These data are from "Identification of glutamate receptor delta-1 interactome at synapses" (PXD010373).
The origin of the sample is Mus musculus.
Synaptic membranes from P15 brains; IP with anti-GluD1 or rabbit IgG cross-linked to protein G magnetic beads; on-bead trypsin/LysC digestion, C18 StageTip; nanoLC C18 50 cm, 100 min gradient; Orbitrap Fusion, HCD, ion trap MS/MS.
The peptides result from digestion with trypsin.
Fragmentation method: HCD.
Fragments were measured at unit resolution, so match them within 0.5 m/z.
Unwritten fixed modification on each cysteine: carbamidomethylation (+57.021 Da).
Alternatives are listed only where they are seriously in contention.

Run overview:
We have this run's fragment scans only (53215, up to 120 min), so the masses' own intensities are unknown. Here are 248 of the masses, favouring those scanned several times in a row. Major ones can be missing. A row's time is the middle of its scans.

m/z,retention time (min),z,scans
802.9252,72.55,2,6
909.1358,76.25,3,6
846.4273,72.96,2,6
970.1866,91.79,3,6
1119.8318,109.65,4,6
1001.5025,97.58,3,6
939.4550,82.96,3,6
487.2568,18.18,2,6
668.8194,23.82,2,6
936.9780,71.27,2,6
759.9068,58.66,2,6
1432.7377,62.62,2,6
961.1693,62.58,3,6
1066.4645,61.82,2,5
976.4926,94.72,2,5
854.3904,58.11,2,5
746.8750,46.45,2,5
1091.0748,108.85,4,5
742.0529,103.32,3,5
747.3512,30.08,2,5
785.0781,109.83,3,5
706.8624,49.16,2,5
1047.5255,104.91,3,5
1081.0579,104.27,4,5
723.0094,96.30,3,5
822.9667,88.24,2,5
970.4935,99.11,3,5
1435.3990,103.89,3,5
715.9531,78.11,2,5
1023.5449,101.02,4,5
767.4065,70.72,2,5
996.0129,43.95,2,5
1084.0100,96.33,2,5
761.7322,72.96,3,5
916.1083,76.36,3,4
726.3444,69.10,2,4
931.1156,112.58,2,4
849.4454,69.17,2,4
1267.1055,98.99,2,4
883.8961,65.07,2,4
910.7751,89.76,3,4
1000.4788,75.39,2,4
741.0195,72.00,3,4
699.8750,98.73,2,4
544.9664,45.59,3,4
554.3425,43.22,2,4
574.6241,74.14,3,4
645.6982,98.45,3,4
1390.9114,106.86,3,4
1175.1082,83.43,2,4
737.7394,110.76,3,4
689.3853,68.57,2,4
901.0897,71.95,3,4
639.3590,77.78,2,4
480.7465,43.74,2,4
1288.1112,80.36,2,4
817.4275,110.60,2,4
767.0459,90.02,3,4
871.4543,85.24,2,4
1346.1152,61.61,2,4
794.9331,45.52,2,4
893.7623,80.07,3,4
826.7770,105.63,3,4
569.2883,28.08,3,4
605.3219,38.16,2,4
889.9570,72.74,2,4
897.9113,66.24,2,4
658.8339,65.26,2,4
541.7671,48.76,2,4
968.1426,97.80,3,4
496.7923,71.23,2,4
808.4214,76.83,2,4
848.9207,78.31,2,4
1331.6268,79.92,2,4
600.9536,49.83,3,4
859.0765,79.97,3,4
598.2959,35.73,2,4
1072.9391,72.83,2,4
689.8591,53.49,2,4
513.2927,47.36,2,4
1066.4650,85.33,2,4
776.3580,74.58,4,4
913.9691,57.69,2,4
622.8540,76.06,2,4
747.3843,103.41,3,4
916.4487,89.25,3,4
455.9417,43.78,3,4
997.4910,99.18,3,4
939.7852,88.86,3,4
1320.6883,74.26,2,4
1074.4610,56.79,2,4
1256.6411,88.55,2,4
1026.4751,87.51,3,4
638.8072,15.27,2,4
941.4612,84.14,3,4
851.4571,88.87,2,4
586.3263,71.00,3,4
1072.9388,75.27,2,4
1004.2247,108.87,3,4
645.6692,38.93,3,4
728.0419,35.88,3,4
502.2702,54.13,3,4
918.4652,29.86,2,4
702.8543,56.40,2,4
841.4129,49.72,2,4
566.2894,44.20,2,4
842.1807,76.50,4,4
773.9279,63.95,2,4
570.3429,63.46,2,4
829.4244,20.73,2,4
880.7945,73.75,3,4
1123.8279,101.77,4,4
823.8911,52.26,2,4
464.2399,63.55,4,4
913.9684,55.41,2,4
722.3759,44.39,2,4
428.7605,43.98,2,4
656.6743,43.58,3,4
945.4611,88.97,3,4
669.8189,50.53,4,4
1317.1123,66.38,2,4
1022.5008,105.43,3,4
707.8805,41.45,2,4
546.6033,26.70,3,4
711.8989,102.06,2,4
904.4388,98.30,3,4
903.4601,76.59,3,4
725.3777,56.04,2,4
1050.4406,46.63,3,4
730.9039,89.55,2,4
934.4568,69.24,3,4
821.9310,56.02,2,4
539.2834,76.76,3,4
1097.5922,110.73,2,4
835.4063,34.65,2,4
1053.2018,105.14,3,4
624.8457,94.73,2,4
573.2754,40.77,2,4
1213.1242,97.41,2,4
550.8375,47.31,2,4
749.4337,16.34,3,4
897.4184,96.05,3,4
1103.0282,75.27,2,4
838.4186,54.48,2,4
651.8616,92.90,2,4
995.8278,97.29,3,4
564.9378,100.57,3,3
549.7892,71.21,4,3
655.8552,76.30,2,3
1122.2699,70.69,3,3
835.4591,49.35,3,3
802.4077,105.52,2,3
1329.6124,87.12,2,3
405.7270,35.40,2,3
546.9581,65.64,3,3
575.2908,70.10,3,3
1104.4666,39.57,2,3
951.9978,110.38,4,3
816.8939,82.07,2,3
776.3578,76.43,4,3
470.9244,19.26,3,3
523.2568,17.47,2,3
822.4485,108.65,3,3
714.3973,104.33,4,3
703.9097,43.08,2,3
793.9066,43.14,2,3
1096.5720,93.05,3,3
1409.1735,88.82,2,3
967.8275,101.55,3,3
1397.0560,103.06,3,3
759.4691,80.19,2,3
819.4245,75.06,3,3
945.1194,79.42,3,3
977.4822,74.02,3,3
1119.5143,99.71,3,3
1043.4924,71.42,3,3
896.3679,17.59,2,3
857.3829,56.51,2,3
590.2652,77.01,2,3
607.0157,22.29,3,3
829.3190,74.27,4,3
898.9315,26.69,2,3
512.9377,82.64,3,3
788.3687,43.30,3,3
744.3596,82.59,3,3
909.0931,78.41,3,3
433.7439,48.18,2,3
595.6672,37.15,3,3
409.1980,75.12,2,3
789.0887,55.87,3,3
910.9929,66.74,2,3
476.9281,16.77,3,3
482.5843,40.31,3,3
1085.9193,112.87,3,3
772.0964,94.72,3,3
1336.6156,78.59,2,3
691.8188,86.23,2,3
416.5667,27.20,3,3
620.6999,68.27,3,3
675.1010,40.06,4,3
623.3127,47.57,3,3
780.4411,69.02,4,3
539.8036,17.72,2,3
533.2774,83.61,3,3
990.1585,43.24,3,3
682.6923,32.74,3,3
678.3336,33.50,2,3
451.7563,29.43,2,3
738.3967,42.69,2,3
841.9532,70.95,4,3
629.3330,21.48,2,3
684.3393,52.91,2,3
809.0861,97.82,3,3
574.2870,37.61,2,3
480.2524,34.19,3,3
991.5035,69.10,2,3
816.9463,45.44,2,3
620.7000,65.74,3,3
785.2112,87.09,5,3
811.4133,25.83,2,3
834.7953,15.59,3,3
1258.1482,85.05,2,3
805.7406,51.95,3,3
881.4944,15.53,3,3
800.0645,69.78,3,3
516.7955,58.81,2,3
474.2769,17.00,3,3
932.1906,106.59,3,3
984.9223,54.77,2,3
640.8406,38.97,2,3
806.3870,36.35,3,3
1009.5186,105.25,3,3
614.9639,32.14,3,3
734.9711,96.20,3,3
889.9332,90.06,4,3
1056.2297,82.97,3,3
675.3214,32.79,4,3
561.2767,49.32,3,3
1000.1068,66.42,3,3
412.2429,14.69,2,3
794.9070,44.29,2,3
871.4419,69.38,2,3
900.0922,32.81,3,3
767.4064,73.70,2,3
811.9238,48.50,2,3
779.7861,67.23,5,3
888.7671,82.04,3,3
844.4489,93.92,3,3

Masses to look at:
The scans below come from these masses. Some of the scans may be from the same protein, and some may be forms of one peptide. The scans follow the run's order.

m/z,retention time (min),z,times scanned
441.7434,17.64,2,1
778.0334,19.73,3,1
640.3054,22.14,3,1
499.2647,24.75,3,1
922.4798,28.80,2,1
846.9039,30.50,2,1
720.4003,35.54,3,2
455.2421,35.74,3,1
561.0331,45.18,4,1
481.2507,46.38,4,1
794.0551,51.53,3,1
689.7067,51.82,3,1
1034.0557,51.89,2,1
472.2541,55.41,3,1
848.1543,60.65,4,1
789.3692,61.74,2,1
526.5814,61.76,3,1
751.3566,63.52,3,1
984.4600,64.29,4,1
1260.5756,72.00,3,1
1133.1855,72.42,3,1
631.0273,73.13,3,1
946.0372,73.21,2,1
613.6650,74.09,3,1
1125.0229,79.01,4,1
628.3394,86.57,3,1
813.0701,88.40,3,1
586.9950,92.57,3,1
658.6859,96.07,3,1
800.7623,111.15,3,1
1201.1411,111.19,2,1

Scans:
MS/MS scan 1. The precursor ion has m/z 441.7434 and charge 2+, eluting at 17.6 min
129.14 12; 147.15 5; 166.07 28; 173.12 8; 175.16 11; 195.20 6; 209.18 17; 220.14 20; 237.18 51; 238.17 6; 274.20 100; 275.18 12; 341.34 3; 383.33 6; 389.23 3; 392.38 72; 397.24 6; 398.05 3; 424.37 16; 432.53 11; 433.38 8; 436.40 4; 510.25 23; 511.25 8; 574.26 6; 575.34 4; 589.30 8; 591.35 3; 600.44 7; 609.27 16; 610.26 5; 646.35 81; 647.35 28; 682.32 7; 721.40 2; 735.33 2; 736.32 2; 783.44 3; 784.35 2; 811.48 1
Peaks accounted for:
y(1) +R	175.16
y(2) +V	274.20
y(3) +D	389.23
y(5) +SI	589.30
y(6) +G	646.35
y(7) +H	783.44
y(7)++	392.38
b(2) +VH	237.18
b(6)	609.27
b(2)-NH3	220.14
b(6)-H2O	591.35
a(2)	209.18
p-H2O++	432.53
b(6) iso1	610.26
y(6) iso1	647.35
y(7) iso1	784.35
Best hit: VHGSIDVR [99%]
From: Oxysterol-binding protein (Osbpl7, A2A716)

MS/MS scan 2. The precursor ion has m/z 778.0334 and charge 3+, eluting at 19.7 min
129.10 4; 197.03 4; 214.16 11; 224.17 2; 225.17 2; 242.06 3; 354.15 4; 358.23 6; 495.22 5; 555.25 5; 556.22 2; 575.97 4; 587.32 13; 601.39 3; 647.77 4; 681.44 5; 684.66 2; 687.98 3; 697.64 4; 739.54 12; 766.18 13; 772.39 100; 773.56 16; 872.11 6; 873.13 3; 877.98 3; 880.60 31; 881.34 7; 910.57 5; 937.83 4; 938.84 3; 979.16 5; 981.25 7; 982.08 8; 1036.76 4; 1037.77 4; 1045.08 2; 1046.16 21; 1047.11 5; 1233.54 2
Peaks accounted for:
y(3) +PNK	358.23
y(4) +H	495.22
y(11)	1233.54
y(16)++	880.60
y(16)+++	587.32
y(17)++ +D	937.83
y(19)++ +ES	1046.16
b(2) +QI	242.06
y(1)-H2O	129.10
y(14)-NH3++	766.18
b(2)-H2O	224.17
b(2)-NH3	225.17
b(3)-NH3	354.15
b(17)-H2O++	910.57
b(18)-H2O++	979.16
a(2)	214.16
p-H2O+++	772.39
Best hit: QIESDPDADKSTLNHADHPNK [99%]
From: EH domain-binding protein 1 (Ehbp1, Q69ZW3)

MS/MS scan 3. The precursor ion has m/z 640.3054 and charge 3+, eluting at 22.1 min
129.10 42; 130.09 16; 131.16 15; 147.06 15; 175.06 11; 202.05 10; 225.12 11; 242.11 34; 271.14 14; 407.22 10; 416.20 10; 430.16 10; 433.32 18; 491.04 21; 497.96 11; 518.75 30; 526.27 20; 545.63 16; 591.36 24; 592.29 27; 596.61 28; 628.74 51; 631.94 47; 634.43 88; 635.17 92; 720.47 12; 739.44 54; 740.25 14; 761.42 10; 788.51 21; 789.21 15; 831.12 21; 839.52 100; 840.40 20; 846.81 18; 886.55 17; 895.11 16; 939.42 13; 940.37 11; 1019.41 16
Peaks accounted for:
y(1) +K	147.06
y(3) +ME	407.22
y(5) +GK	592.29
y(6) +Q	720.47
y(8)++ +ME	491.04
y(11)++ +SSD	635.17
y(13)++ +HA	739.44
y(14)++ +V	789.21
y(15)++ +T	839.52
b(2) +LQ	242.11
b(9)	939.42
y(1)-H2O	129.10
b(2)-NH3	225.12
p-H2O+++	634.43
Best hit: LQTVHASSDMEQGKMEK [99%]
From: EH domain-binding protein 1 (Ehbp1, Q69ZW3)

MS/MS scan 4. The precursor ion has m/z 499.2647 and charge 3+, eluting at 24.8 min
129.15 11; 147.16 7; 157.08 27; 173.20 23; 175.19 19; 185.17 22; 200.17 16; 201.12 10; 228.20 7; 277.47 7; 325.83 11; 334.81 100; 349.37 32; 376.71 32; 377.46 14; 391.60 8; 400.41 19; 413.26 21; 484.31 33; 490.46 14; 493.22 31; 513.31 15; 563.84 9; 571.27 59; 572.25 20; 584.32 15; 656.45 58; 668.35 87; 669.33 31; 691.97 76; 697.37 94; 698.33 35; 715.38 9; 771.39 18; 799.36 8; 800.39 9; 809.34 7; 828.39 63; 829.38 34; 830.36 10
Peaks accounted for:
y(1) +R	175.19
y(3) +TH	413.26
y(4) +A	484.31
y(5) +S	571.27
y(6) +P	668.35
y(6)++	334.81
y(7) +M	799.36
y(7)++	400.41
y(11)++	656.45
y(12)++ +A	691.97
b(2) +LA	185.17
b(6)	697.37
b(6)++	349.37
b(7) +M	828.39
y(6)-H2O++	325.83
p-H2O+++	493.22
y(5) iso1	572.25
y(6) iso1	669.33
b(6) iso1	698.33
b(7) iso1	829.38
Best hit: LAQRLDMPSATHR [99%]
From: Oxysterol-binding protein (Osbpl7, A2A716)

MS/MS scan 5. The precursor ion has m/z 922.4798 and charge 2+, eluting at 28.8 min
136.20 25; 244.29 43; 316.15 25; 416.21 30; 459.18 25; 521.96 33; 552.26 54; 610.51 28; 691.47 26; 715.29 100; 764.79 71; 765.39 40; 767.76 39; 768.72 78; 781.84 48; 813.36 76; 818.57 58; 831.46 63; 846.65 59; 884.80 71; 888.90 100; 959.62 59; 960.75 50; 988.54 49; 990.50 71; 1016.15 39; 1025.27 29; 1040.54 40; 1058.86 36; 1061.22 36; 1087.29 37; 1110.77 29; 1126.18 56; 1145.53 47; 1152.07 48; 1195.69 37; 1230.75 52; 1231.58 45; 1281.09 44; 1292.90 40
Peaks accounted for:
y(2) +PK	244.29
y(9)	831.46
y(9)++	416.21
y(10) +K	959.62
y(11) +V	1058.86
y(12) +S	1145.53
y(13) +F	1292.90
y(14)++ +H	715.29
b(3) +ISD	316.15
b(5) +VH	552.26
b(10)	1110.77
Best hit: ISDVHFSVKPSASASSPK [99%]
From: Neuronal pentraxin with chromo domain (Npcd, Q6TKP2)

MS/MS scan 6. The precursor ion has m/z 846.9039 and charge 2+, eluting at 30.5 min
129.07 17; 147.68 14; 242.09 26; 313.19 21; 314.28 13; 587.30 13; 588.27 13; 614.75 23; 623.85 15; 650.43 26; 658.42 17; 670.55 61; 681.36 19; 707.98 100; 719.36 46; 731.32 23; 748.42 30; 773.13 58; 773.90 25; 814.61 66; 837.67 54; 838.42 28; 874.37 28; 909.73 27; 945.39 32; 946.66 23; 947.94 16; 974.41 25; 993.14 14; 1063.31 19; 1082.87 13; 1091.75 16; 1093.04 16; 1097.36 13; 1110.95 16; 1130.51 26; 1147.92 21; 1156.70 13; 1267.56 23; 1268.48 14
Peaks accounted for:
y(6)	748.42
y(8) +PE	974.41
y(9) +R	1130.51
y(10) +H	1267.56
b(2) +LQ	242.09
b(3) +A	313.19
b(6) +LHR	719.36
b(8) +PE	945.39
b(11)++ +PQE	650.43
b(12)++ +D	707.98
y(6)-NH3	731.32
p-H2O++	837.67
y(10) iso1	1268.48
Best hit: LQALHRPEPQEDME [99%]
From: Cilia- and flagella-associated protein 410 (Cfap410, Q8C6G1)

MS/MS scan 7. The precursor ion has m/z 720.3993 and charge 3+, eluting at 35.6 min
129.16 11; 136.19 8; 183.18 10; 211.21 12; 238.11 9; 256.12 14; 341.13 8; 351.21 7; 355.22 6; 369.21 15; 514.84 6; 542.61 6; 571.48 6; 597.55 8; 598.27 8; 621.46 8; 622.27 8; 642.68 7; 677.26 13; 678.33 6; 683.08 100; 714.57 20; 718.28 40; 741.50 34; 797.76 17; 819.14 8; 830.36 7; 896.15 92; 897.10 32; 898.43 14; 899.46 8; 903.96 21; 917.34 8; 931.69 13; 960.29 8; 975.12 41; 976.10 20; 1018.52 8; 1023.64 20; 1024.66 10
Peaks accounted for:
y(7)	830.36
y(8) +S	917.34
y(9) +T	1018.52
y(11)++ +HQ	642.68
y(13)++ +PT	741.50
y(14)++ +I	797.76
y(16)++ +PV	896.15
y(17)++ +A	931.69
y(17)+++	621.46
y(18)++ +S	975.12
y(19)++ +P	1023.64
y(19)+++	683.08
b(2) +IP	211.21
b(4) +SA	369.21
b(11)++	571.48
y(1)-H2O	129.16
b(4)-H2O	351.21
a(2)	183.18
a(4)	341.13
Best hit: IPSAPVIPTHQTSVTTERPK [99%]
From: Oxysterol-binding protein (Osbpl7, A2A716)

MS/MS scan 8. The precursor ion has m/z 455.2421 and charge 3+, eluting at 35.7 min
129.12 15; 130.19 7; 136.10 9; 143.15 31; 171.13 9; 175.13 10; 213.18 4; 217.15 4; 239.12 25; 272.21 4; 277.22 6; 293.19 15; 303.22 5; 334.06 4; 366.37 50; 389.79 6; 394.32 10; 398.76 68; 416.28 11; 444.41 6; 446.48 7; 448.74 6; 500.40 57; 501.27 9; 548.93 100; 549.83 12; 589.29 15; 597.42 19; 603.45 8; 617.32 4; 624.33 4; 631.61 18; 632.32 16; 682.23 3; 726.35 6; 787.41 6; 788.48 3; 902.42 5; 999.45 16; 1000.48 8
Peaks accounted for:
y(1) +R	175.13
y(2) +Q	303.22
y(3) +L	416.28
y(4)++ +H	277.22
y(5) +A	624.33
y(6) +Y	787.41
y(6)++	394.32
y(7) +D	902.42
y(8) +P	999.45
y(8)++	500.40
y(8)+++	334.06
y(9)++ +P	548.93
y(9)+++	366.37
y(10)++ +P	597.42
y(10)+++	398.76
b(2) +GL	171.13
b(5)-H2O	444.41
a(2)	143.15
Imm-Y	136.10
y(6) iso1	788.48
y(8) iso1	1000.48
Best hit: GLPPPDYAHLQR [99%]
From: Oxysterol-binding protein (Osbpl7, A2A716)

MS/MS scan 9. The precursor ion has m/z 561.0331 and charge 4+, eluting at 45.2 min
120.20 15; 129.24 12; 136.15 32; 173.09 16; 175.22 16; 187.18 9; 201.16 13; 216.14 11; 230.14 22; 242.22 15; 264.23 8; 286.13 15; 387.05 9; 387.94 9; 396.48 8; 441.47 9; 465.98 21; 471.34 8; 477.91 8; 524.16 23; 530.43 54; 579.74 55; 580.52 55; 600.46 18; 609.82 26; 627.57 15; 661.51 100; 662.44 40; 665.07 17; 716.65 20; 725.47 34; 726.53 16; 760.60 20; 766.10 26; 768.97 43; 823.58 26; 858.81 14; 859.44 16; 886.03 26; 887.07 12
Peaks accounted for:
y(1) +R	175.22
y(7)++	465.98
y(8)++ +E	530.43
y(9)++ +V	579.74
y(9)+++	387.05
y(10)++ +Y	661.51
y(10)+++	441.47
y(11)++ +Q	725.47
y(12)++ +S	768.97
y(14)++ +SF	886.03
b(2) +TQ	230.14
b(4) +LQ	471.34
y(2)-NH3	286.13
Imm-F	120.20
Imm-Y	136.15
Best hit: TQLQSFSQYVENRPEMKR [99%]
From: EH domain-binding protein 1 (Ehbp1, Q69ZW3)

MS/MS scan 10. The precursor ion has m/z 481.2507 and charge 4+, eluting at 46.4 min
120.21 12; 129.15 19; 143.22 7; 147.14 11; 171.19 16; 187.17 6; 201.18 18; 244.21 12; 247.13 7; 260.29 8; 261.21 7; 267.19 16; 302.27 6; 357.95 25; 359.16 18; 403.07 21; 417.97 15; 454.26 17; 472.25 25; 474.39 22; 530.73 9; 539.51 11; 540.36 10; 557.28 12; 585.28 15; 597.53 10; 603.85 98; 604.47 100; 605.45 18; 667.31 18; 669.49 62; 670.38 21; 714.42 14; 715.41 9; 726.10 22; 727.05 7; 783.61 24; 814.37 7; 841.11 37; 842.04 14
Peaks accounted for:
y(1) +K	147.14
y(2) +L	260.29
y(3)++ +L	187.17
y(10)+++	403.07
y(11)++ +M	669.49
y(12)++ +I	726.10
y(13)++ +D	783.61
y(14)++ +D	841.11
b(2) +LG	171.19
b(5) +ADD	472.25
b(6) +I	585.28
y(1)-H2O	129.15
b(5)-H2O	454.26
a(2)	143.22
a(6)	557.28
y(10)++ or y(16)+++	603.85
Best hit: LGADDIMPERQEGHLLK [99%]
From: Oxysterol-binding protein (Osbpl7, A2A716)

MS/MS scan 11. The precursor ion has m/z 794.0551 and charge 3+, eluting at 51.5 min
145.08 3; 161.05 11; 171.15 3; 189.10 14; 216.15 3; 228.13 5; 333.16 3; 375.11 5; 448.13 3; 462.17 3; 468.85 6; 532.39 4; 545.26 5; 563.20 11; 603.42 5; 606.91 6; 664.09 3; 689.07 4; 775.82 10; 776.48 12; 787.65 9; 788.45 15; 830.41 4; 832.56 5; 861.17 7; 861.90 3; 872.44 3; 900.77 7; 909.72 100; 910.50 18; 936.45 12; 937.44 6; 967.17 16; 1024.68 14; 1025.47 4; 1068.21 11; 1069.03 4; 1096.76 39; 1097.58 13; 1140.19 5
Peaks accounted for:
y(5)	532.39
y(6) +A	603.42
y(8) +AL	787.65
y(16)++	775.82
y(17)++ +L	832.56
y(18)++ +G	861.17
y(19)++ +P	909.72
y(19)+++	606.91
y(20)++ +D	967.17
y(21)++ +D	1024.68
y(22)++ +S	1068.21
y(23)++ +G	1096.76
y(24)++ +S	1140.19
b(2) +TS	189.10
b(4) +GS	333.16
b(5) +D	448.13
b(6) +D	563.20
b(9) +PGL	830.41
b(2)-H2O	171.15
b(3)-H2O	228.13
b(6)-H2O	545.26
a(2)	161.05
Best hit: TSGSDDPGLSSSTDSAQALASLGKK [99%]
From: EH domain-binding protein 1 (Ehbp1, Q69ZW3)

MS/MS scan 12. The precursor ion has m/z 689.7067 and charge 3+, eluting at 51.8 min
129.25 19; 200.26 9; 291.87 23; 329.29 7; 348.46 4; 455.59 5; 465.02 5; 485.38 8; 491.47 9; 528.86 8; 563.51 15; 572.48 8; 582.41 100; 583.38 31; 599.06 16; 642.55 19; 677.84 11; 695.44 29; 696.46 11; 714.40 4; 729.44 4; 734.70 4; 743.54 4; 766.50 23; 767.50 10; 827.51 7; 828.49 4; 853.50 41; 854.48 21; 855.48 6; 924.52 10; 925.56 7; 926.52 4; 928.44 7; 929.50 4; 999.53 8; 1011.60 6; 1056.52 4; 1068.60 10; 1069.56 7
Peaks accounted for:
y(3) +GPR	329.29
y(5) +GV	485.38
y(6) +P	582.41
y(6)++	291.87
y(7) +L	695.44
y(7)++	348.46
y(8) +A	766.50
y(9) +S	853.50
y(10) +A	924.52
y(11) +S	1011.60
y(12) +G	1068.60
b(2) +KA	200.26
b(7)	714.40
b(8) +L	827.51
b(9) +T	928.44
b(9)++	465.02
b(10) +A	999.53
b(11) +G	1056.52
b(11)++	528.86
b(12)++ +S	572.48
b(10)-H2O++	491.47
b(12)-H2O++	563.51
b(13)-H2O++	599.06
b(14)-H2O++	642.55
b(15)-H2O++ or y(15)++	677.84
y(7) iso1	696.46
y(8) iso1	767.50
b(8) iso1	828.49
y(9) iso1	854.48
b(9) iso1	929.50
y(12) iso1	1069.56
Best hit: KAPGTQMLTAGSASALPGVGPR [99%]
From: Oxysterol-binding protein (Osbpl7, A2A716)

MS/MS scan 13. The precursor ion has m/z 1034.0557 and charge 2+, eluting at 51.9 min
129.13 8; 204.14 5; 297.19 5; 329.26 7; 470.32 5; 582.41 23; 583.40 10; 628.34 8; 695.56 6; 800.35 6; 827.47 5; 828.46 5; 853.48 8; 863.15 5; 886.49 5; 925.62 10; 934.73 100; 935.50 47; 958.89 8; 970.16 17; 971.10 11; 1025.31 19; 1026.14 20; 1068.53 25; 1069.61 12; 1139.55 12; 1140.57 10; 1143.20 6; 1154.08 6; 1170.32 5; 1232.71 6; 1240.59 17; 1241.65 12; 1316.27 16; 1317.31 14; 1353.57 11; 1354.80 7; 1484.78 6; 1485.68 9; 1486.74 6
Same neutral mass as scan 12, in a different charge state and at about the same time. The peaks in common include scan 12's b(8), y(3), y(6), y(7), y(9) and y(12).
Peaks accounted for:
y(3) +GPR	329.26
y(6) +PGV	582.41
y(7) +L	695.56
y(9) +SA	853.48
y(12) +GSA	1068.53
y(13) +A	1139.55
y(14) +T	1240.59
y(15) +L	1353.57
y(16) +M	1484.78
y(20)++	934.73
y(21)++ +A	970.16
b(3) +KAP	297.19
b(8)	827.47
b(16)	1485.68
y(20)-H2O++	925.62
p-H2O++	1025.31
y(12) iso1	1069.61
y(13) iso1	1140.57
y(14) iso1	1241.65
b(16) iso1	1486.74
Best hit: KAPGTQMLTAGSASALPGVGPR [99%]
From: Oxysterol-binding protein (Osbpl7, A2A716)

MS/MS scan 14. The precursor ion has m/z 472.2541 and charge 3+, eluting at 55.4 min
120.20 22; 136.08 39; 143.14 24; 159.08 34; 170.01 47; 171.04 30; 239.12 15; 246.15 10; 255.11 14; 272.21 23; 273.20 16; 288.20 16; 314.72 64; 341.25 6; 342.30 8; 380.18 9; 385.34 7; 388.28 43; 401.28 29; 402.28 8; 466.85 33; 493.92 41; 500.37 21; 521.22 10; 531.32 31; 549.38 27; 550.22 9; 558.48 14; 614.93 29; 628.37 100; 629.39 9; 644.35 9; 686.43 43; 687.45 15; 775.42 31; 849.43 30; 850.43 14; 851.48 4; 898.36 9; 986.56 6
Peaks accounted for:
y(2) +IR	288.20
y(3) +L	401.28
y(4) +V	500.37
y(6) +GE	686.43
y(7) +Y	849.43
y(8) +H	986.56
y(8)++	493.92
y(9)++ +E	558.48
y(10)++ +I	614.93
y(9)-H2O++	549.38
a(2)	272.21
Imm-Y	136.08
Imm-W	159.08
y(3) iso1	402.28
y(6) iso1	687.45
y(7) iso1	850.43
Best hit: WIEHYGEVLIR [99%]
From: Oxysterol-binding protein (Osbpl7, A2A716)

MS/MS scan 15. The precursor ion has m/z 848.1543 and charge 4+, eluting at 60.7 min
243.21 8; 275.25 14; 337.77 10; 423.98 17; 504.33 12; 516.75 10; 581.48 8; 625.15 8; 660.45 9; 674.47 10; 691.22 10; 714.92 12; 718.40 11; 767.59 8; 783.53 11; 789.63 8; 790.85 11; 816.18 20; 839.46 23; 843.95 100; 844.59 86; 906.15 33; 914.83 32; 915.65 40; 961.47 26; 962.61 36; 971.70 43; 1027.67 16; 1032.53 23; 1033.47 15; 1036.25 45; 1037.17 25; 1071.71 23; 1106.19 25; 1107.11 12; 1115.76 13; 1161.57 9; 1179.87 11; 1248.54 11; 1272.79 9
Peaks accounted for:
y(2) +KK	275.25
y(4) +ND	504.33
y(6) +AV	674.47
y(6)++	337.77
y(8)++ +GD	423.98
y(9) +D	961.47
y(10) +A	1032.53
y(10)++	516.75
y(11) +E	1161.57
y(11)++	581.48
y(12) +S	1248.54
y(12)++	625.15
y(13)++ +A	660.45
b(15)++	914.83
b(16)++ +L	971.70
b(17)++ +E	1036.25
b(17)+++	691.22
b(18)++ +A	1071.71
b(20)++ +SE	1179.87
b(22)++ +AD	1272.79
b(2)-H2O	243.21
b(19)-H2O++	1106.19
b(11)++ or b(18)+++	714.92
b(24)+++ or b(15)-H2O++	906.15
p-H2O++++	843.95
y(10) iso1	1033.47
Best hit: EMNEFIHREQNSLSLLEASEADGDAVNDKK [90%]
From: a variant or close relative of Arginine/serine-rich protein PNISR (Pnisr, A2AJT4)

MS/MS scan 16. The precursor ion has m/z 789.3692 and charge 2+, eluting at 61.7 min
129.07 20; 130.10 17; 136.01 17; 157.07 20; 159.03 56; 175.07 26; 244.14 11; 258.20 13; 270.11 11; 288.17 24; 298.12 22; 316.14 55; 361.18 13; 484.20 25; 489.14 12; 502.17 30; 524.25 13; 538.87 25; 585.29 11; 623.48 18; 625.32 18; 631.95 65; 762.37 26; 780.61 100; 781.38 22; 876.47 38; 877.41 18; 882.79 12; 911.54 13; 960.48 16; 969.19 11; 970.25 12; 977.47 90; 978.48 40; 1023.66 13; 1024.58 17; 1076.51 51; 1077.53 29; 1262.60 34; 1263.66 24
Peaks accounted for:
y(1) +R	175.07
y(2) +W	361.18
y(3) +Y	524.25
y(4) +T	625.32
y(5) +H	762.37
y(6) +N	876.47
y(7) +T	977.47
y(8) +V	1076.51
y(8)++	538.87
y(9) +W	1262.60
y(9)++	631.95
b(2) +EW	316.14
b(3) +W	502.17
y(1)-H2O	157.07
y(7)-NH3	960.48
b(2)-H2O	298.12
b(3)-H2O	484.20
a(2)	288.17
p-H2O++	780.61
Imm-Y	136.01
Imm-W	159.03
y(6) iso1	877.41
y(7) iso1	978.48
y(8) iso1	1077.53
y(9) iso1	1263.66
Best hit: EWWVTNHTYWR [99%]
From: Oxysterol-binding protein (Osbpl7, A2A716)

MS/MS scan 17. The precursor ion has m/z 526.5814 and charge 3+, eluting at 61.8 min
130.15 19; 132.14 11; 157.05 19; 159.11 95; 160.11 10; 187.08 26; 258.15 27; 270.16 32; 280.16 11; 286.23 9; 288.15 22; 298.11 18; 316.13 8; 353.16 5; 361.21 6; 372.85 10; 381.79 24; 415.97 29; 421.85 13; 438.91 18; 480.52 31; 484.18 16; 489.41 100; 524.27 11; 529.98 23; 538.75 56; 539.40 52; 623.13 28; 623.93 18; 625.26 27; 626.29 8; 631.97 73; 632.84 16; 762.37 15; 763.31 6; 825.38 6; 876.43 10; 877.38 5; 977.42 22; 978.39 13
The same neutral mass as scan 16, in a different charge state and at about the same time. Shared peaks include scan 16's y(2), y(3), y(4), y(5), y(6), y(7), y(8)++ and y(9)++.
Peaks accounted for:
y(2) +WR	361.21
y(3) +Y	524.27
y(4) +T	625.26
y(5) +H	762.37
y(5)++	381.79
y(6) +N	876.43
y(6)++	438.91
y(7) +T	977.42
y(7)++	489.41
y(8)++ +V	538.75
y(9)++ +W	631.97
y(9)+++	421.85
b(2) +EW	316.13
y(1)-H2O	157.05
y(5)-H2O++	372.85
b(2)-H2O	298.11
b(3)-H2O	484.18
a(2)	288.15
Imm-W	159.11
y(4) iso1	626.29
y(5) iso1	763.31
y(6) iso1	877.38
y(7) iso1	978.39
Best hit: EWWVTNHTYWR [99%]
From: Oxysterol-binding protein (Osbpl7, A2A716)

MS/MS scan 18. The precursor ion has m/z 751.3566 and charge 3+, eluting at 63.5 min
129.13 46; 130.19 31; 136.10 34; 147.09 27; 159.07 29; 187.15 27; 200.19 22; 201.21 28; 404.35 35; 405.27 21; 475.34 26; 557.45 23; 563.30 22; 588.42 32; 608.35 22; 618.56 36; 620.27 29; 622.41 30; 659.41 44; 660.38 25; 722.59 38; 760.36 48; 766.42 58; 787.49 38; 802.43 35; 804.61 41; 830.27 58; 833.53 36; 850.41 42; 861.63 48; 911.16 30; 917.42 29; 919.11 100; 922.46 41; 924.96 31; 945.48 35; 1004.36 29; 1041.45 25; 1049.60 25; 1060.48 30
Relative to scan 11, this peptide measures about 128.10 Da lighter. Recurring here: that scan's b(6) and b(9). Moved by the same mass: that scan's y(5) to 404.35 (y(4) here), y(6) to 475.34 (y(5) here), y(8) to 659.41 (y(7) here).
Peaks accounted for:
y(1) +K	147.09
y(3)++ +LG	159.07
y(4) +S	404.35
y(5) +A	475.34
y(6) +L	588.42
y(7) +A	659.41
y(8) +Q	787.49
y(10) +SA	945.48
y(11) +D	1060.48
b(6)	563.30
b(9) +PGL	830.27
b(10) +S	917.42
b(20)++	924.96
y(1)-H2O	129.13
y(2)-NH3	187.15
b(11) or y(21)++	1004.36
Best hit: TSGSDDPGLSSSTDSAQALASLGK [99%]
From: EH domain-binding protein 1 (Ehbp1, Q69ZW3)

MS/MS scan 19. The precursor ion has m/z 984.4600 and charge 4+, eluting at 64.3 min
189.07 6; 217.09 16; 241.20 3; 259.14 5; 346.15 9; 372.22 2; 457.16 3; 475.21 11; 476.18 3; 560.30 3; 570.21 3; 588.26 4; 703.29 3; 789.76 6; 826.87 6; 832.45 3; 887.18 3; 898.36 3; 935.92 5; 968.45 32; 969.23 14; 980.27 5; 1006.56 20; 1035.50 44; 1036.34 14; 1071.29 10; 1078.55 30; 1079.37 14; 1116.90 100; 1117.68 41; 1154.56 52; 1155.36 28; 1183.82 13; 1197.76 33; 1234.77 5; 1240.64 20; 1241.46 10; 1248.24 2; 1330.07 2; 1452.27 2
Peaks accounted for:
y(19)++	1071.29
y(21)++ +PK	1183.82
y(21)+++	789.76
y(22)++ +E	1248.24
y(23)++ +Y	1330.07
y(23)+++	887.18
y(24)+++ +F	935.92
y(25)+++ +P	968.45
y(26)+++ +N	1006.56
y(27)+++ +S	1035.50
y(28)+++ +E	1078.55
y(29)+++ +D	1116.90
y(30)+++ +L	1154.56
y(32)+++ +EE	1240.64
b(2) +SE	217.09
b(3) +E	346.15
b(4) +E	475.21
b(5) +L	588.26
b(6) +D	703.29
b(7) +E	832.45
b(4)-H2O	457.16
b(5)-H2O	570.21
a(2)	189.07
a(5)	560.30
p-H2O++++	980.27
b(4) iso1	476.18
Best hit: SEEELDESNPFYEPKPTSPNNLVNTVQEGETERR [90%]
From: EH domain-binding protein 1 (Ehbp1, Q69ZW3)

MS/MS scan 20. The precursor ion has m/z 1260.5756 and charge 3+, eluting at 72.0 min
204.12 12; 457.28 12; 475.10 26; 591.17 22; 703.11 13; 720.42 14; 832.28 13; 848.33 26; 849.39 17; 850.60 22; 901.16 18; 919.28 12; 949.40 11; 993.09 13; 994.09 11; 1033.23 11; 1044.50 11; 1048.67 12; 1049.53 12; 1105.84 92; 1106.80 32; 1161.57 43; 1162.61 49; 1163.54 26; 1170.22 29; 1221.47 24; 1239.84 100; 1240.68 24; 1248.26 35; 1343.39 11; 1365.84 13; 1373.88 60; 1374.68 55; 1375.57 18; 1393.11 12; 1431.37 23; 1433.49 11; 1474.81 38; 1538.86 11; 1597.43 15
Peaks accounted for:
y(5)	591.17
y(6) +E	720.42
y(7) +Q	848.33
y(10) +NTV	1162.61
y(20)++	1105.84
y(24)++	1373.88
y(25)++ +N	1431.37
y(26)++ +S	1474.81
b(4)	475.10
b(6) +LD	703.11
b(7) +E	832.28
b(8) +S	919.28
b(9) +N	1033.23
y(21)-H2O++	1161.57
b(4)-H2O	457.28
y(19)-H2O++ or y(9)	1048.67
y(7) iso1	849.39
y(10) iso1	1163.54
Best hit: SEEELDESNPFYEPKPTSPNN(+0.98)LVNTVQEGETER [25%] or SEEELDESN(+0.98)PFYEPKPTSPNNLVNTVQEGETER [25%] or SEEELDESNPFYEPKPTSPNNLVNTVQEGETER selected as M+1 [15%] or SEEELDESNPFYEPKPTSPNNLVNTVQ(+0.98)EGETER [10%]
From: EH domain-binding protein 1 (Ehbp1, Q69ZW3), if the peptide is right

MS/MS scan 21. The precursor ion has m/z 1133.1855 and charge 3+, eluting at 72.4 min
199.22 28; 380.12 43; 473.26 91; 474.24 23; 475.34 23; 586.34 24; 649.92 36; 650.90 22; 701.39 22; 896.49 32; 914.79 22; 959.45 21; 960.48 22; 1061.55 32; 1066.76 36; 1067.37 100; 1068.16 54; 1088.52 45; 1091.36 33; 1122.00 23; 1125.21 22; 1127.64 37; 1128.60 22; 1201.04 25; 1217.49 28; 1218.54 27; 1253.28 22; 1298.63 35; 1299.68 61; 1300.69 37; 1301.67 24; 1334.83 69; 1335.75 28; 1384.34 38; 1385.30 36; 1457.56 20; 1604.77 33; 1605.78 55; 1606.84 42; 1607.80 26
Peaks accounted for:
y(5)	473.26
y(6) +L	586.34
y(7) +D	701.39
y(9) +EE	959.45
y(10) +E	1088.52
y(11) +E	1217.49
y(17)++	960.48
y(22)++	1253.28
y(23)++ +Y	1334.83
y(24)++ +V	1384.34
y(25)++ +F	1457.56
b(18)++	1091.36
a(2)	199.22
y(5) iso1	474.24
y(11) iso1	1218.54
Best hit: LLQEFVYEREGNTEEDDLEEEEDLPAASK [90%]
From: Metabotropic glutamate receptor 1 (Grm1, P97772)

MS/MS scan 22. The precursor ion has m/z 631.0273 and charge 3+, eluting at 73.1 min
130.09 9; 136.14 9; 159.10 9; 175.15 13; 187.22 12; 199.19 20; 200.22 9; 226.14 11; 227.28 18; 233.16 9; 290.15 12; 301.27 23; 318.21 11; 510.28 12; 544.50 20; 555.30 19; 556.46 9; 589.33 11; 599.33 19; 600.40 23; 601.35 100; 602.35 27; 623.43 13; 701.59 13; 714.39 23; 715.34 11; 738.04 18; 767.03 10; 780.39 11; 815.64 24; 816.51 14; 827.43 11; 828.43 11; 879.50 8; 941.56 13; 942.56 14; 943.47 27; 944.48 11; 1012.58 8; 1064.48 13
Peaks accounted for:
y(6)	601.35
y(6)++	301.27
y(7) +L	714.39
y(8) +L	827.43
y(9) +N	941.56
y(10) +A	1012.58
b(2) +LL	227.28
b(5) +EAQ	555.30
b(7) +PQ	780.39
b(8) +V	879.50
b(10) +AN	1064.48
b(11)++ +L	589.33
b(14)++ +LPS	738.04
y(1)-NH3	130.09
a(2)	199.19
y(6) iso1	602.35
y(7) iso1	715.34
Best hit: LLEAQPQVANLLPSAAQK [90%]
From: EH domain-binding protein 1 (Ehbp1, Q69ZW3)

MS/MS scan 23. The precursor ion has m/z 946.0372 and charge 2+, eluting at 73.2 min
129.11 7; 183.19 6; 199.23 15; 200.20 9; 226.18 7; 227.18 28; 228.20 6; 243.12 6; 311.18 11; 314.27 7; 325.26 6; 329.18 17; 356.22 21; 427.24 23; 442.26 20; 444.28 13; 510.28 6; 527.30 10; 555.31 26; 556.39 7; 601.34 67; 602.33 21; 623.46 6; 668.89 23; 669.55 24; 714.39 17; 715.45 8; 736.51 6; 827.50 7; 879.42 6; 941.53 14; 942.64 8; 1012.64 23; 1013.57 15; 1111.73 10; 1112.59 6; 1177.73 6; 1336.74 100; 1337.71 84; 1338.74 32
Same neutral mass as scan 22, at another charge and at about the same time. Recurring here: scan 22's b(2), b(5), b(8), y(6), y(7), y(8), y(9) and y(10).
Peaks accounted for:
y(6)	601.34
y(7) +L	714.39
y(8) +L	827.50
y(9) +N	941.53
y(10) +A	1012.64
y(11) +V	1111.73
y(13) +PQ	1336.74
y(13)++	668.89
b(2) +LL	227.18
b(3) +E	356.22
b(4) +A	427.24
b(5) +Q	555.31
b(8) +PQV	879.42
b(11) +ANL	1177.73
y(1)-H2O	129.11
y(3)-NH3	329.18
a(2)	199.23
a(5)	527.30
y(6) iso1	602.33
y(7) iso1	715.45
y(9) iso1	942.64
y(10) iso1	1013.57
y(11) iso1	1112.59
y(13) iso1	1337.71
Best hit: LLEAQPQVANLLPSAAQK [99%]
From: EH domain-binding protein 1 (Ehbp1, Q69ZW3)

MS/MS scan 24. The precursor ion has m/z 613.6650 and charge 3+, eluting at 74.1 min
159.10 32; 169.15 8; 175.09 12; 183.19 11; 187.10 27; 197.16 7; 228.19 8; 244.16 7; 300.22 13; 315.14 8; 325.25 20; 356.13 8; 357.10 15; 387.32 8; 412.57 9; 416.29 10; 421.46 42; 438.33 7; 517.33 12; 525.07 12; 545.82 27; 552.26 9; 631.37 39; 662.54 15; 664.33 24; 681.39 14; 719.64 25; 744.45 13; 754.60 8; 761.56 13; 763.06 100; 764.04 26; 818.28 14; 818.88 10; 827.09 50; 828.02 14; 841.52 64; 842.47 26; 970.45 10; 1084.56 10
Peaks accounted for:
y(1) +R	175.09
y(3) +LQ	416.29
y(4) +T	517.33
y(5) +N	631.37
y(6) +L	744.45
y(7) +P	841.52
y(7)++	421.46
y(9) +NE	1084.56
y(13)++	761.56
y(14)++ +M	827.09
b(2) +VS	187.10
b(2)-H2O	169.15
b(3)-H2O	300.22
a(2)	159.10
y(7) iso1	842.47
Best hit: VSMPVQLNEPLNTLQR [99%]
From: Oxysterol-binding protein (Osbpl7, A2A716)

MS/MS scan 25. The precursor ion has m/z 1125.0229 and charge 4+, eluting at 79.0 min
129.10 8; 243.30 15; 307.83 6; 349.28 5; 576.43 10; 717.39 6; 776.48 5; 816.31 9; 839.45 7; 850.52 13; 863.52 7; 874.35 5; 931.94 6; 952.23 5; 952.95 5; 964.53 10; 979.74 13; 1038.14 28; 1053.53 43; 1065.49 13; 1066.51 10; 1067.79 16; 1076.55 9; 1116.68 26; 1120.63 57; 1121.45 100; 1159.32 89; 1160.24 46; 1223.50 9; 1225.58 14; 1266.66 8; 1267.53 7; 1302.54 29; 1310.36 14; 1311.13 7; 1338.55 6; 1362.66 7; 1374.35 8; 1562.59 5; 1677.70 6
Peaks accounted for:
y(4)++	243.30
y(5)++ +E	307.83
y(7) +ME	874.35
y(20)++	1159.32
y(21)++ +K	1223.50
y(22)++ +S	1266.66
y(23)++ +S	1310.36
y(24)++ +Q	1374.35
b(7)	964.53
b(8) +T	1065.49
b(11) +PSL	1362.66
b(12)++ +A	717.39
b(13) +E	1562.59
b(35)+++	1338.55
p-H2O++++	1120.63
b(8) iso1	1066.51
Best hit: (+42.01)-MDFQERDTPSLAESTQSSKPSSTQQASELWEVMEEPRGR [90%]
From: Oxysterol-binding protein (Osbpl7, A2A716)

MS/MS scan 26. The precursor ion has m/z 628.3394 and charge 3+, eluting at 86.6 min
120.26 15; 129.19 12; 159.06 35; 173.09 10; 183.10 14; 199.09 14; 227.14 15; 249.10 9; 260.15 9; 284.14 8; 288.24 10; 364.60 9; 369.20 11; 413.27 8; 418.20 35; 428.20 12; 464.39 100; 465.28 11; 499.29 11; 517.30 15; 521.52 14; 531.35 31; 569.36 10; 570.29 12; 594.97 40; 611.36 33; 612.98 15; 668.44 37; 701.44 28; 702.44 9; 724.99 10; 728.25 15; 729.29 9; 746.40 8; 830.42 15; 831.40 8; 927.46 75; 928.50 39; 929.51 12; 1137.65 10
Peaks accounted for:
y(4)	418.20
y(5) +L	531.35
y(7) +GI	701.44
y(8) +E	830.42
y(9) +P	927.46
y(9)++	464.39
y(11) +PL	1137.65
y(11)++	569.36
y(12)++ +S	612.98
b(3)++ +ASW	173.09
b(5) +TA	517.30
b(8) +AAS	746.40
b(4)-H2O	428.20
b(5)-H2O	499.29
b(6)-H2O	570.29
b(8)-H2O	728.25
b(9)-H2O++	413.27
b(13)-H2O++	611.36
y(7) iso1	702.44
b(8)-H2O iso1	729.29
y(8) iso1	831.40
y(9) iso1	928.50
Best hit: ASWTAAASPLPEGILGSVR [99%]
From: Mitochondrial nucleoid-associated protein 1 (Mtnap1, Q6PIX9)

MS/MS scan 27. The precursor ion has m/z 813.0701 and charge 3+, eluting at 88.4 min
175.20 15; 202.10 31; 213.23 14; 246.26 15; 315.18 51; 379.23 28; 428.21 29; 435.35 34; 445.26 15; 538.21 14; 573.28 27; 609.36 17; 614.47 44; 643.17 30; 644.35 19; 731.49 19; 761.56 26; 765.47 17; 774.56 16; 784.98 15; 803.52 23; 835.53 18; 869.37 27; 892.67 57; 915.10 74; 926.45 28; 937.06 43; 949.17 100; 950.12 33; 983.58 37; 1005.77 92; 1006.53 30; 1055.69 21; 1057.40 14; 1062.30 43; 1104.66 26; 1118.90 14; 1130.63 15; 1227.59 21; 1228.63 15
Peaks accounted for:
y(1) +R	175.20
y(2) +A	246.26
y(4) +QA	445.26
y(5) +Q	573.28
y(6) +A	644.35
y(8) +PQ	869.37
y(8)++	435.35
y(9) +G	926.45
y(10) +G	983.58
y(11) +F	1130.63
y(12) +P	1227.59
y(12)++	614.47
y(13)++ +G	643.17
y(19)++	915.10
y(22)++ +PLA	1055.69
b(5)	538.21
b(6) +A	609.36
b(17)++	784.98
y(4)-NH3	428.21
y(12) iso1	1228.63
Best hit: (+42.01)-STPPLAPTGMASGPFGGPQAQQAAR [99%]
From: Mediator of RNA polymerase II transcription subunit 30 (Med30, Q9CQI9)

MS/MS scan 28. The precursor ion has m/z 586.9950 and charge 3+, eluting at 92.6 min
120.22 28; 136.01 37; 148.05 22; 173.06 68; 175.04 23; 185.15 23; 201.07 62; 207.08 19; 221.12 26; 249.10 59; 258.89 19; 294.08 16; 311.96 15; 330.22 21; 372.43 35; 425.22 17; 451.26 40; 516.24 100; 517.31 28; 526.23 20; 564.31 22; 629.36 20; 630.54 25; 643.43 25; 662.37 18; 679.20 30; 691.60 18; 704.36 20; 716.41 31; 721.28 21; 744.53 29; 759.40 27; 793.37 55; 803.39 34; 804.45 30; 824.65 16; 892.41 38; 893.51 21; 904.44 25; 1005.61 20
Peaks accounted for:
y(1) +R	175.04
y(4) +PLM	516.24
y(4)++	258.89
y(5) +L	629.36
y(6) +S	716.41
y(7) +S	803.39
y(8) +T	904.44
y(9) +T	1005.61
b(2) +SL	201.07
b(3) +E	330.22
b(15)++	793.37
a(2)	173.06
y(4) iso1	517.31
Best hit: SLEPLTLTTSSLPLMR [99%]
From: Mitochondrial nucleoid-associated protein 1 (Mtnap1, Q6PIX9)

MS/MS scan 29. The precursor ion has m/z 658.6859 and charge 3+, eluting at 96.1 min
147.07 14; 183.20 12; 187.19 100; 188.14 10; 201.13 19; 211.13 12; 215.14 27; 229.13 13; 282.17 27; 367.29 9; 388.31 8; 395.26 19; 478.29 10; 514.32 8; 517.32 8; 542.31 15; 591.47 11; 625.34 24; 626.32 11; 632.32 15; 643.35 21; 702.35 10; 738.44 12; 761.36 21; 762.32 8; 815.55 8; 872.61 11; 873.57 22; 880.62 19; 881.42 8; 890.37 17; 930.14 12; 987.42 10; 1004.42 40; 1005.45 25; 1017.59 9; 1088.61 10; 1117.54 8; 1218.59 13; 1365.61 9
Peaks accounted for:
y(1) +K	147.07
y(3) +LQ	388.31
y(4) +E	517.32
y(5) +D	632.32
y(6) +E	761.36
y(7) +E	890.37
y(8) +N	1004.42
y(9) +I	1117.54
y(10) +T	1218.59
y(11) +F	1365.61
y(15)++	880.62
b(2) +TI	215.14
y(8)-NH3	987.42
b(5)-H2O	478.29
b(6)-H2O	591.47
b(7)-H2O	738.44
a(2)	187.19
y(6) iso1	762.32
y(8) iso1	1005.45
Best hit: TIPLALFTINEEDELQK [99%]
From: Microtubule-associated protein 7 (Map7, A0A1L1SUN4)

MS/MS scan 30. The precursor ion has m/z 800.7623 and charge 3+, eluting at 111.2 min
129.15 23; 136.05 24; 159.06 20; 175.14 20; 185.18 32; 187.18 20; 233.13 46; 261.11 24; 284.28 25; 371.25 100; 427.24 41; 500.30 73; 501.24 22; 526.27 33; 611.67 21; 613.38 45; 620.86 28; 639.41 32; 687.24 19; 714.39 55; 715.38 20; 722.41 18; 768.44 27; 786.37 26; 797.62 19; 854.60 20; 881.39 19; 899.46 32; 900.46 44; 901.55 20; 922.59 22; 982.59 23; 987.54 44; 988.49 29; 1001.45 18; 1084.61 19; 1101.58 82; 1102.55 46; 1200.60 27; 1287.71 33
Peaks accounted for:
y(1) +R	175.14
y(3) +PV	371.25
y(4) +E	500.30
y(5) +L	613.38
y(6) +T	714.39
y(8) +VS	900.46
y(9) +S	987.54
y(10) +N	1101.58
y(12) +SV	1287.71
b(2) +EM	261.11
b(6)	687.24
b(7) +V	786.37
b(8) +I	899.46
y(10)-NH3	1084.61
b(4)-H2O	427.24
b(7)-H2O	768.44
b(8)-H2O	881.39
b(9)-H2O	982.59
a(2)	233.13
b(11) or y(11)	1200.60
y(4) iso1	501.24
y(6) iso1	715.38
y(8) iso1	901.55
y(9) iso1	988.49
y(10) iso1	1102.55
Best hit: EMPSLEVITLSVNSVSTLEPVR [99%]
From: Cilia- and flagella-associated protein 410 (Cfap410, Q8C6G1)

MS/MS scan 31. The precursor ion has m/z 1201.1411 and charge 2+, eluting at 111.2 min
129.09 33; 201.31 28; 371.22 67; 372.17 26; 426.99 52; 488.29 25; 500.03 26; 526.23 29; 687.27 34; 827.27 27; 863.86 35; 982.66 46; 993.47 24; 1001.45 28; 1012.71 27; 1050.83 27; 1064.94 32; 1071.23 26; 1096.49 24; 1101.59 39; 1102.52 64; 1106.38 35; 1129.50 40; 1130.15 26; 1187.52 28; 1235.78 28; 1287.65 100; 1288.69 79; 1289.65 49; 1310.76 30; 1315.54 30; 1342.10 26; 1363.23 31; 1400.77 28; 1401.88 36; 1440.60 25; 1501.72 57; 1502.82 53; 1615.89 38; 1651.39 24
Peaks accounted for:
y(3) +PVR	371.22
y(10)	1101.59
y(12) +SV	1287.65
y(13) +L	1400.77
y(14) +T	1501.72
b(6)	687.27
b(10)-NH3	1096.49
y(12) iso1	1288.69
y(14) iso1	1502.82
Best hit: EMPSLEVITLSVNSVSTLEPVR selected as M+1 [85%] or EMPSLEVITLSVN(+0.98)SVSTLEPVR [5%]
From: Cilia- and flagella-associated protein 410 (Cfap410, Q8C6G1)

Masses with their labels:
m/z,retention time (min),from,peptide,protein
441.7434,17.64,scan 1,VHGSIDVR,Osbpl7
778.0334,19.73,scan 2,QIESDPDADKSTLNHADHPNK,Ehbp1
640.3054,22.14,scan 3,LQTVHASSDMEQGKMEK,Ehbp1
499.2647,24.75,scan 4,LAQRLDMPSATHR,Osbpl7
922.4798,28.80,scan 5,ISDVHFSVKPSASASSPK,Npcd
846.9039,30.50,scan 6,LQALHRPEPQEDME,Cfap410
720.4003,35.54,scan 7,IPSAPVIPTHQTSVTTERPK,Osbpl7
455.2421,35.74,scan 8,GLPPPDYAHLQR,Osbpl7
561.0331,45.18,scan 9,TQLQSFSQYVENRPEMKR,Ehbp1
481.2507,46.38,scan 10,LGADDIMPERQEGHLLK,Osbpl7
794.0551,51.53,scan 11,TSGSDDPGLSSSTDSAQALASLGKK,Ehbp1
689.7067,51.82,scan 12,KAPGTQMLTAGSASALPGVGPR,Osbpl7
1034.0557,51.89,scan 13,KAPGTQMLTAGSASALPGVGPR,Osbpl7
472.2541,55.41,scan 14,WIEHYGEVLIR,Osbpl7
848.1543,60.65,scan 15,EMNEFIHREQNSLSLLEASEADGDAVNDKK,a variant or close relative of Pnisr
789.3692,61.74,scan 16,EWWVTNHTYWR,Osbpl7
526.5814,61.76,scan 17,EWWVTNHTYWR,Osbpl7
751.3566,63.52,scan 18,TSGSDDPGLSSSTDSAQALASLGK,Ehbp1
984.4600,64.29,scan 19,SEEELDESNPFYEPKPTSPNNLVNTVQEGETERR,Ehbp1
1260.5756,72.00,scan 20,SEEELDESNPFYEPKPTSPNN(+0.98)LVNTVQEGETER (only a guess),"Ehbp1, if the peptide is right"
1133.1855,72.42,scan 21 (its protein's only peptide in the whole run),LLQEFVYEREGNTEEDDLEEEEDLPAASK,Grm1 (rests on one peptide)
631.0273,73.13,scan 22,LLEAQPQVANLLPSAAQK,Ehbp1
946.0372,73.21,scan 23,LLEAQPQVANLLPSAAQK,Ehbp1
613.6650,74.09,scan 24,VSMPVQLNEPLNTLQR,Osbpl7
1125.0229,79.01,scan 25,(+42.01)-MDFQERDTPSLAESTQSSKPSSTQQASELWEVMEEPRGR,Osbpl7
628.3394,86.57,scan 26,ASWTAAASPLPEGILGSVR,Mtnap1
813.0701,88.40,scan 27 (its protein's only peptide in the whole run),(+42.01)-STPPLAPTGMASGPFGGPQAQQAAR,Med30 (rests on one peptide)
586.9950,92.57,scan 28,SLEPLTLTTSSLPLMR,Mtnap1
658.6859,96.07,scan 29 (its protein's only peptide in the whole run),TIPLALFTINEEDELQK,Map7 (rests on one peptide)
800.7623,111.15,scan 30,EMPSLEVITLSVNSVSTLEPVR,Cfap410
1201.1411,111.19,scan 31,EMPSLEVITLSVNSVSTLEPVR selected as M+1,Cfap410

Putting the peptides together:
- Scans 1, 4, 7, 8, 10, 12, 13, 14, 16, 17, 24 and 25: 10 peptides of Oxysterol-binding protein (Osbpl7, A2A716). These scans cover residues 1-56, 91-98, 142-176, 219-238, 285-296, 489-504, 645-655 and 811-821 of its 837 residues.
- Scans 2, 3, 9, 11, 18, 19, 22 and 23: 7 peptides of EH domain-binding protein 1 (Ehbp1, Q69ZW3). These scans cover residues 361-394, 673-697, 728-744, 787-807, 957-974 and 1018-1035 of its 1231 residues. Scan 20 may belong here too.
- Scans 6, 30 and 31: 2 peptides of Cilia- and flagella-associated protein 410 (Cfap410, Q8C6G1). These scans cover residues 38-59 and 236-249 of its 249 residues.
- Scans 26 and 28: 2 peptides of Mitochondrial nucleoid-associated protein 1 (Mtnap1, Q6PIX9). These scans cover residues 84-102 and 493-508 of its 558 residues.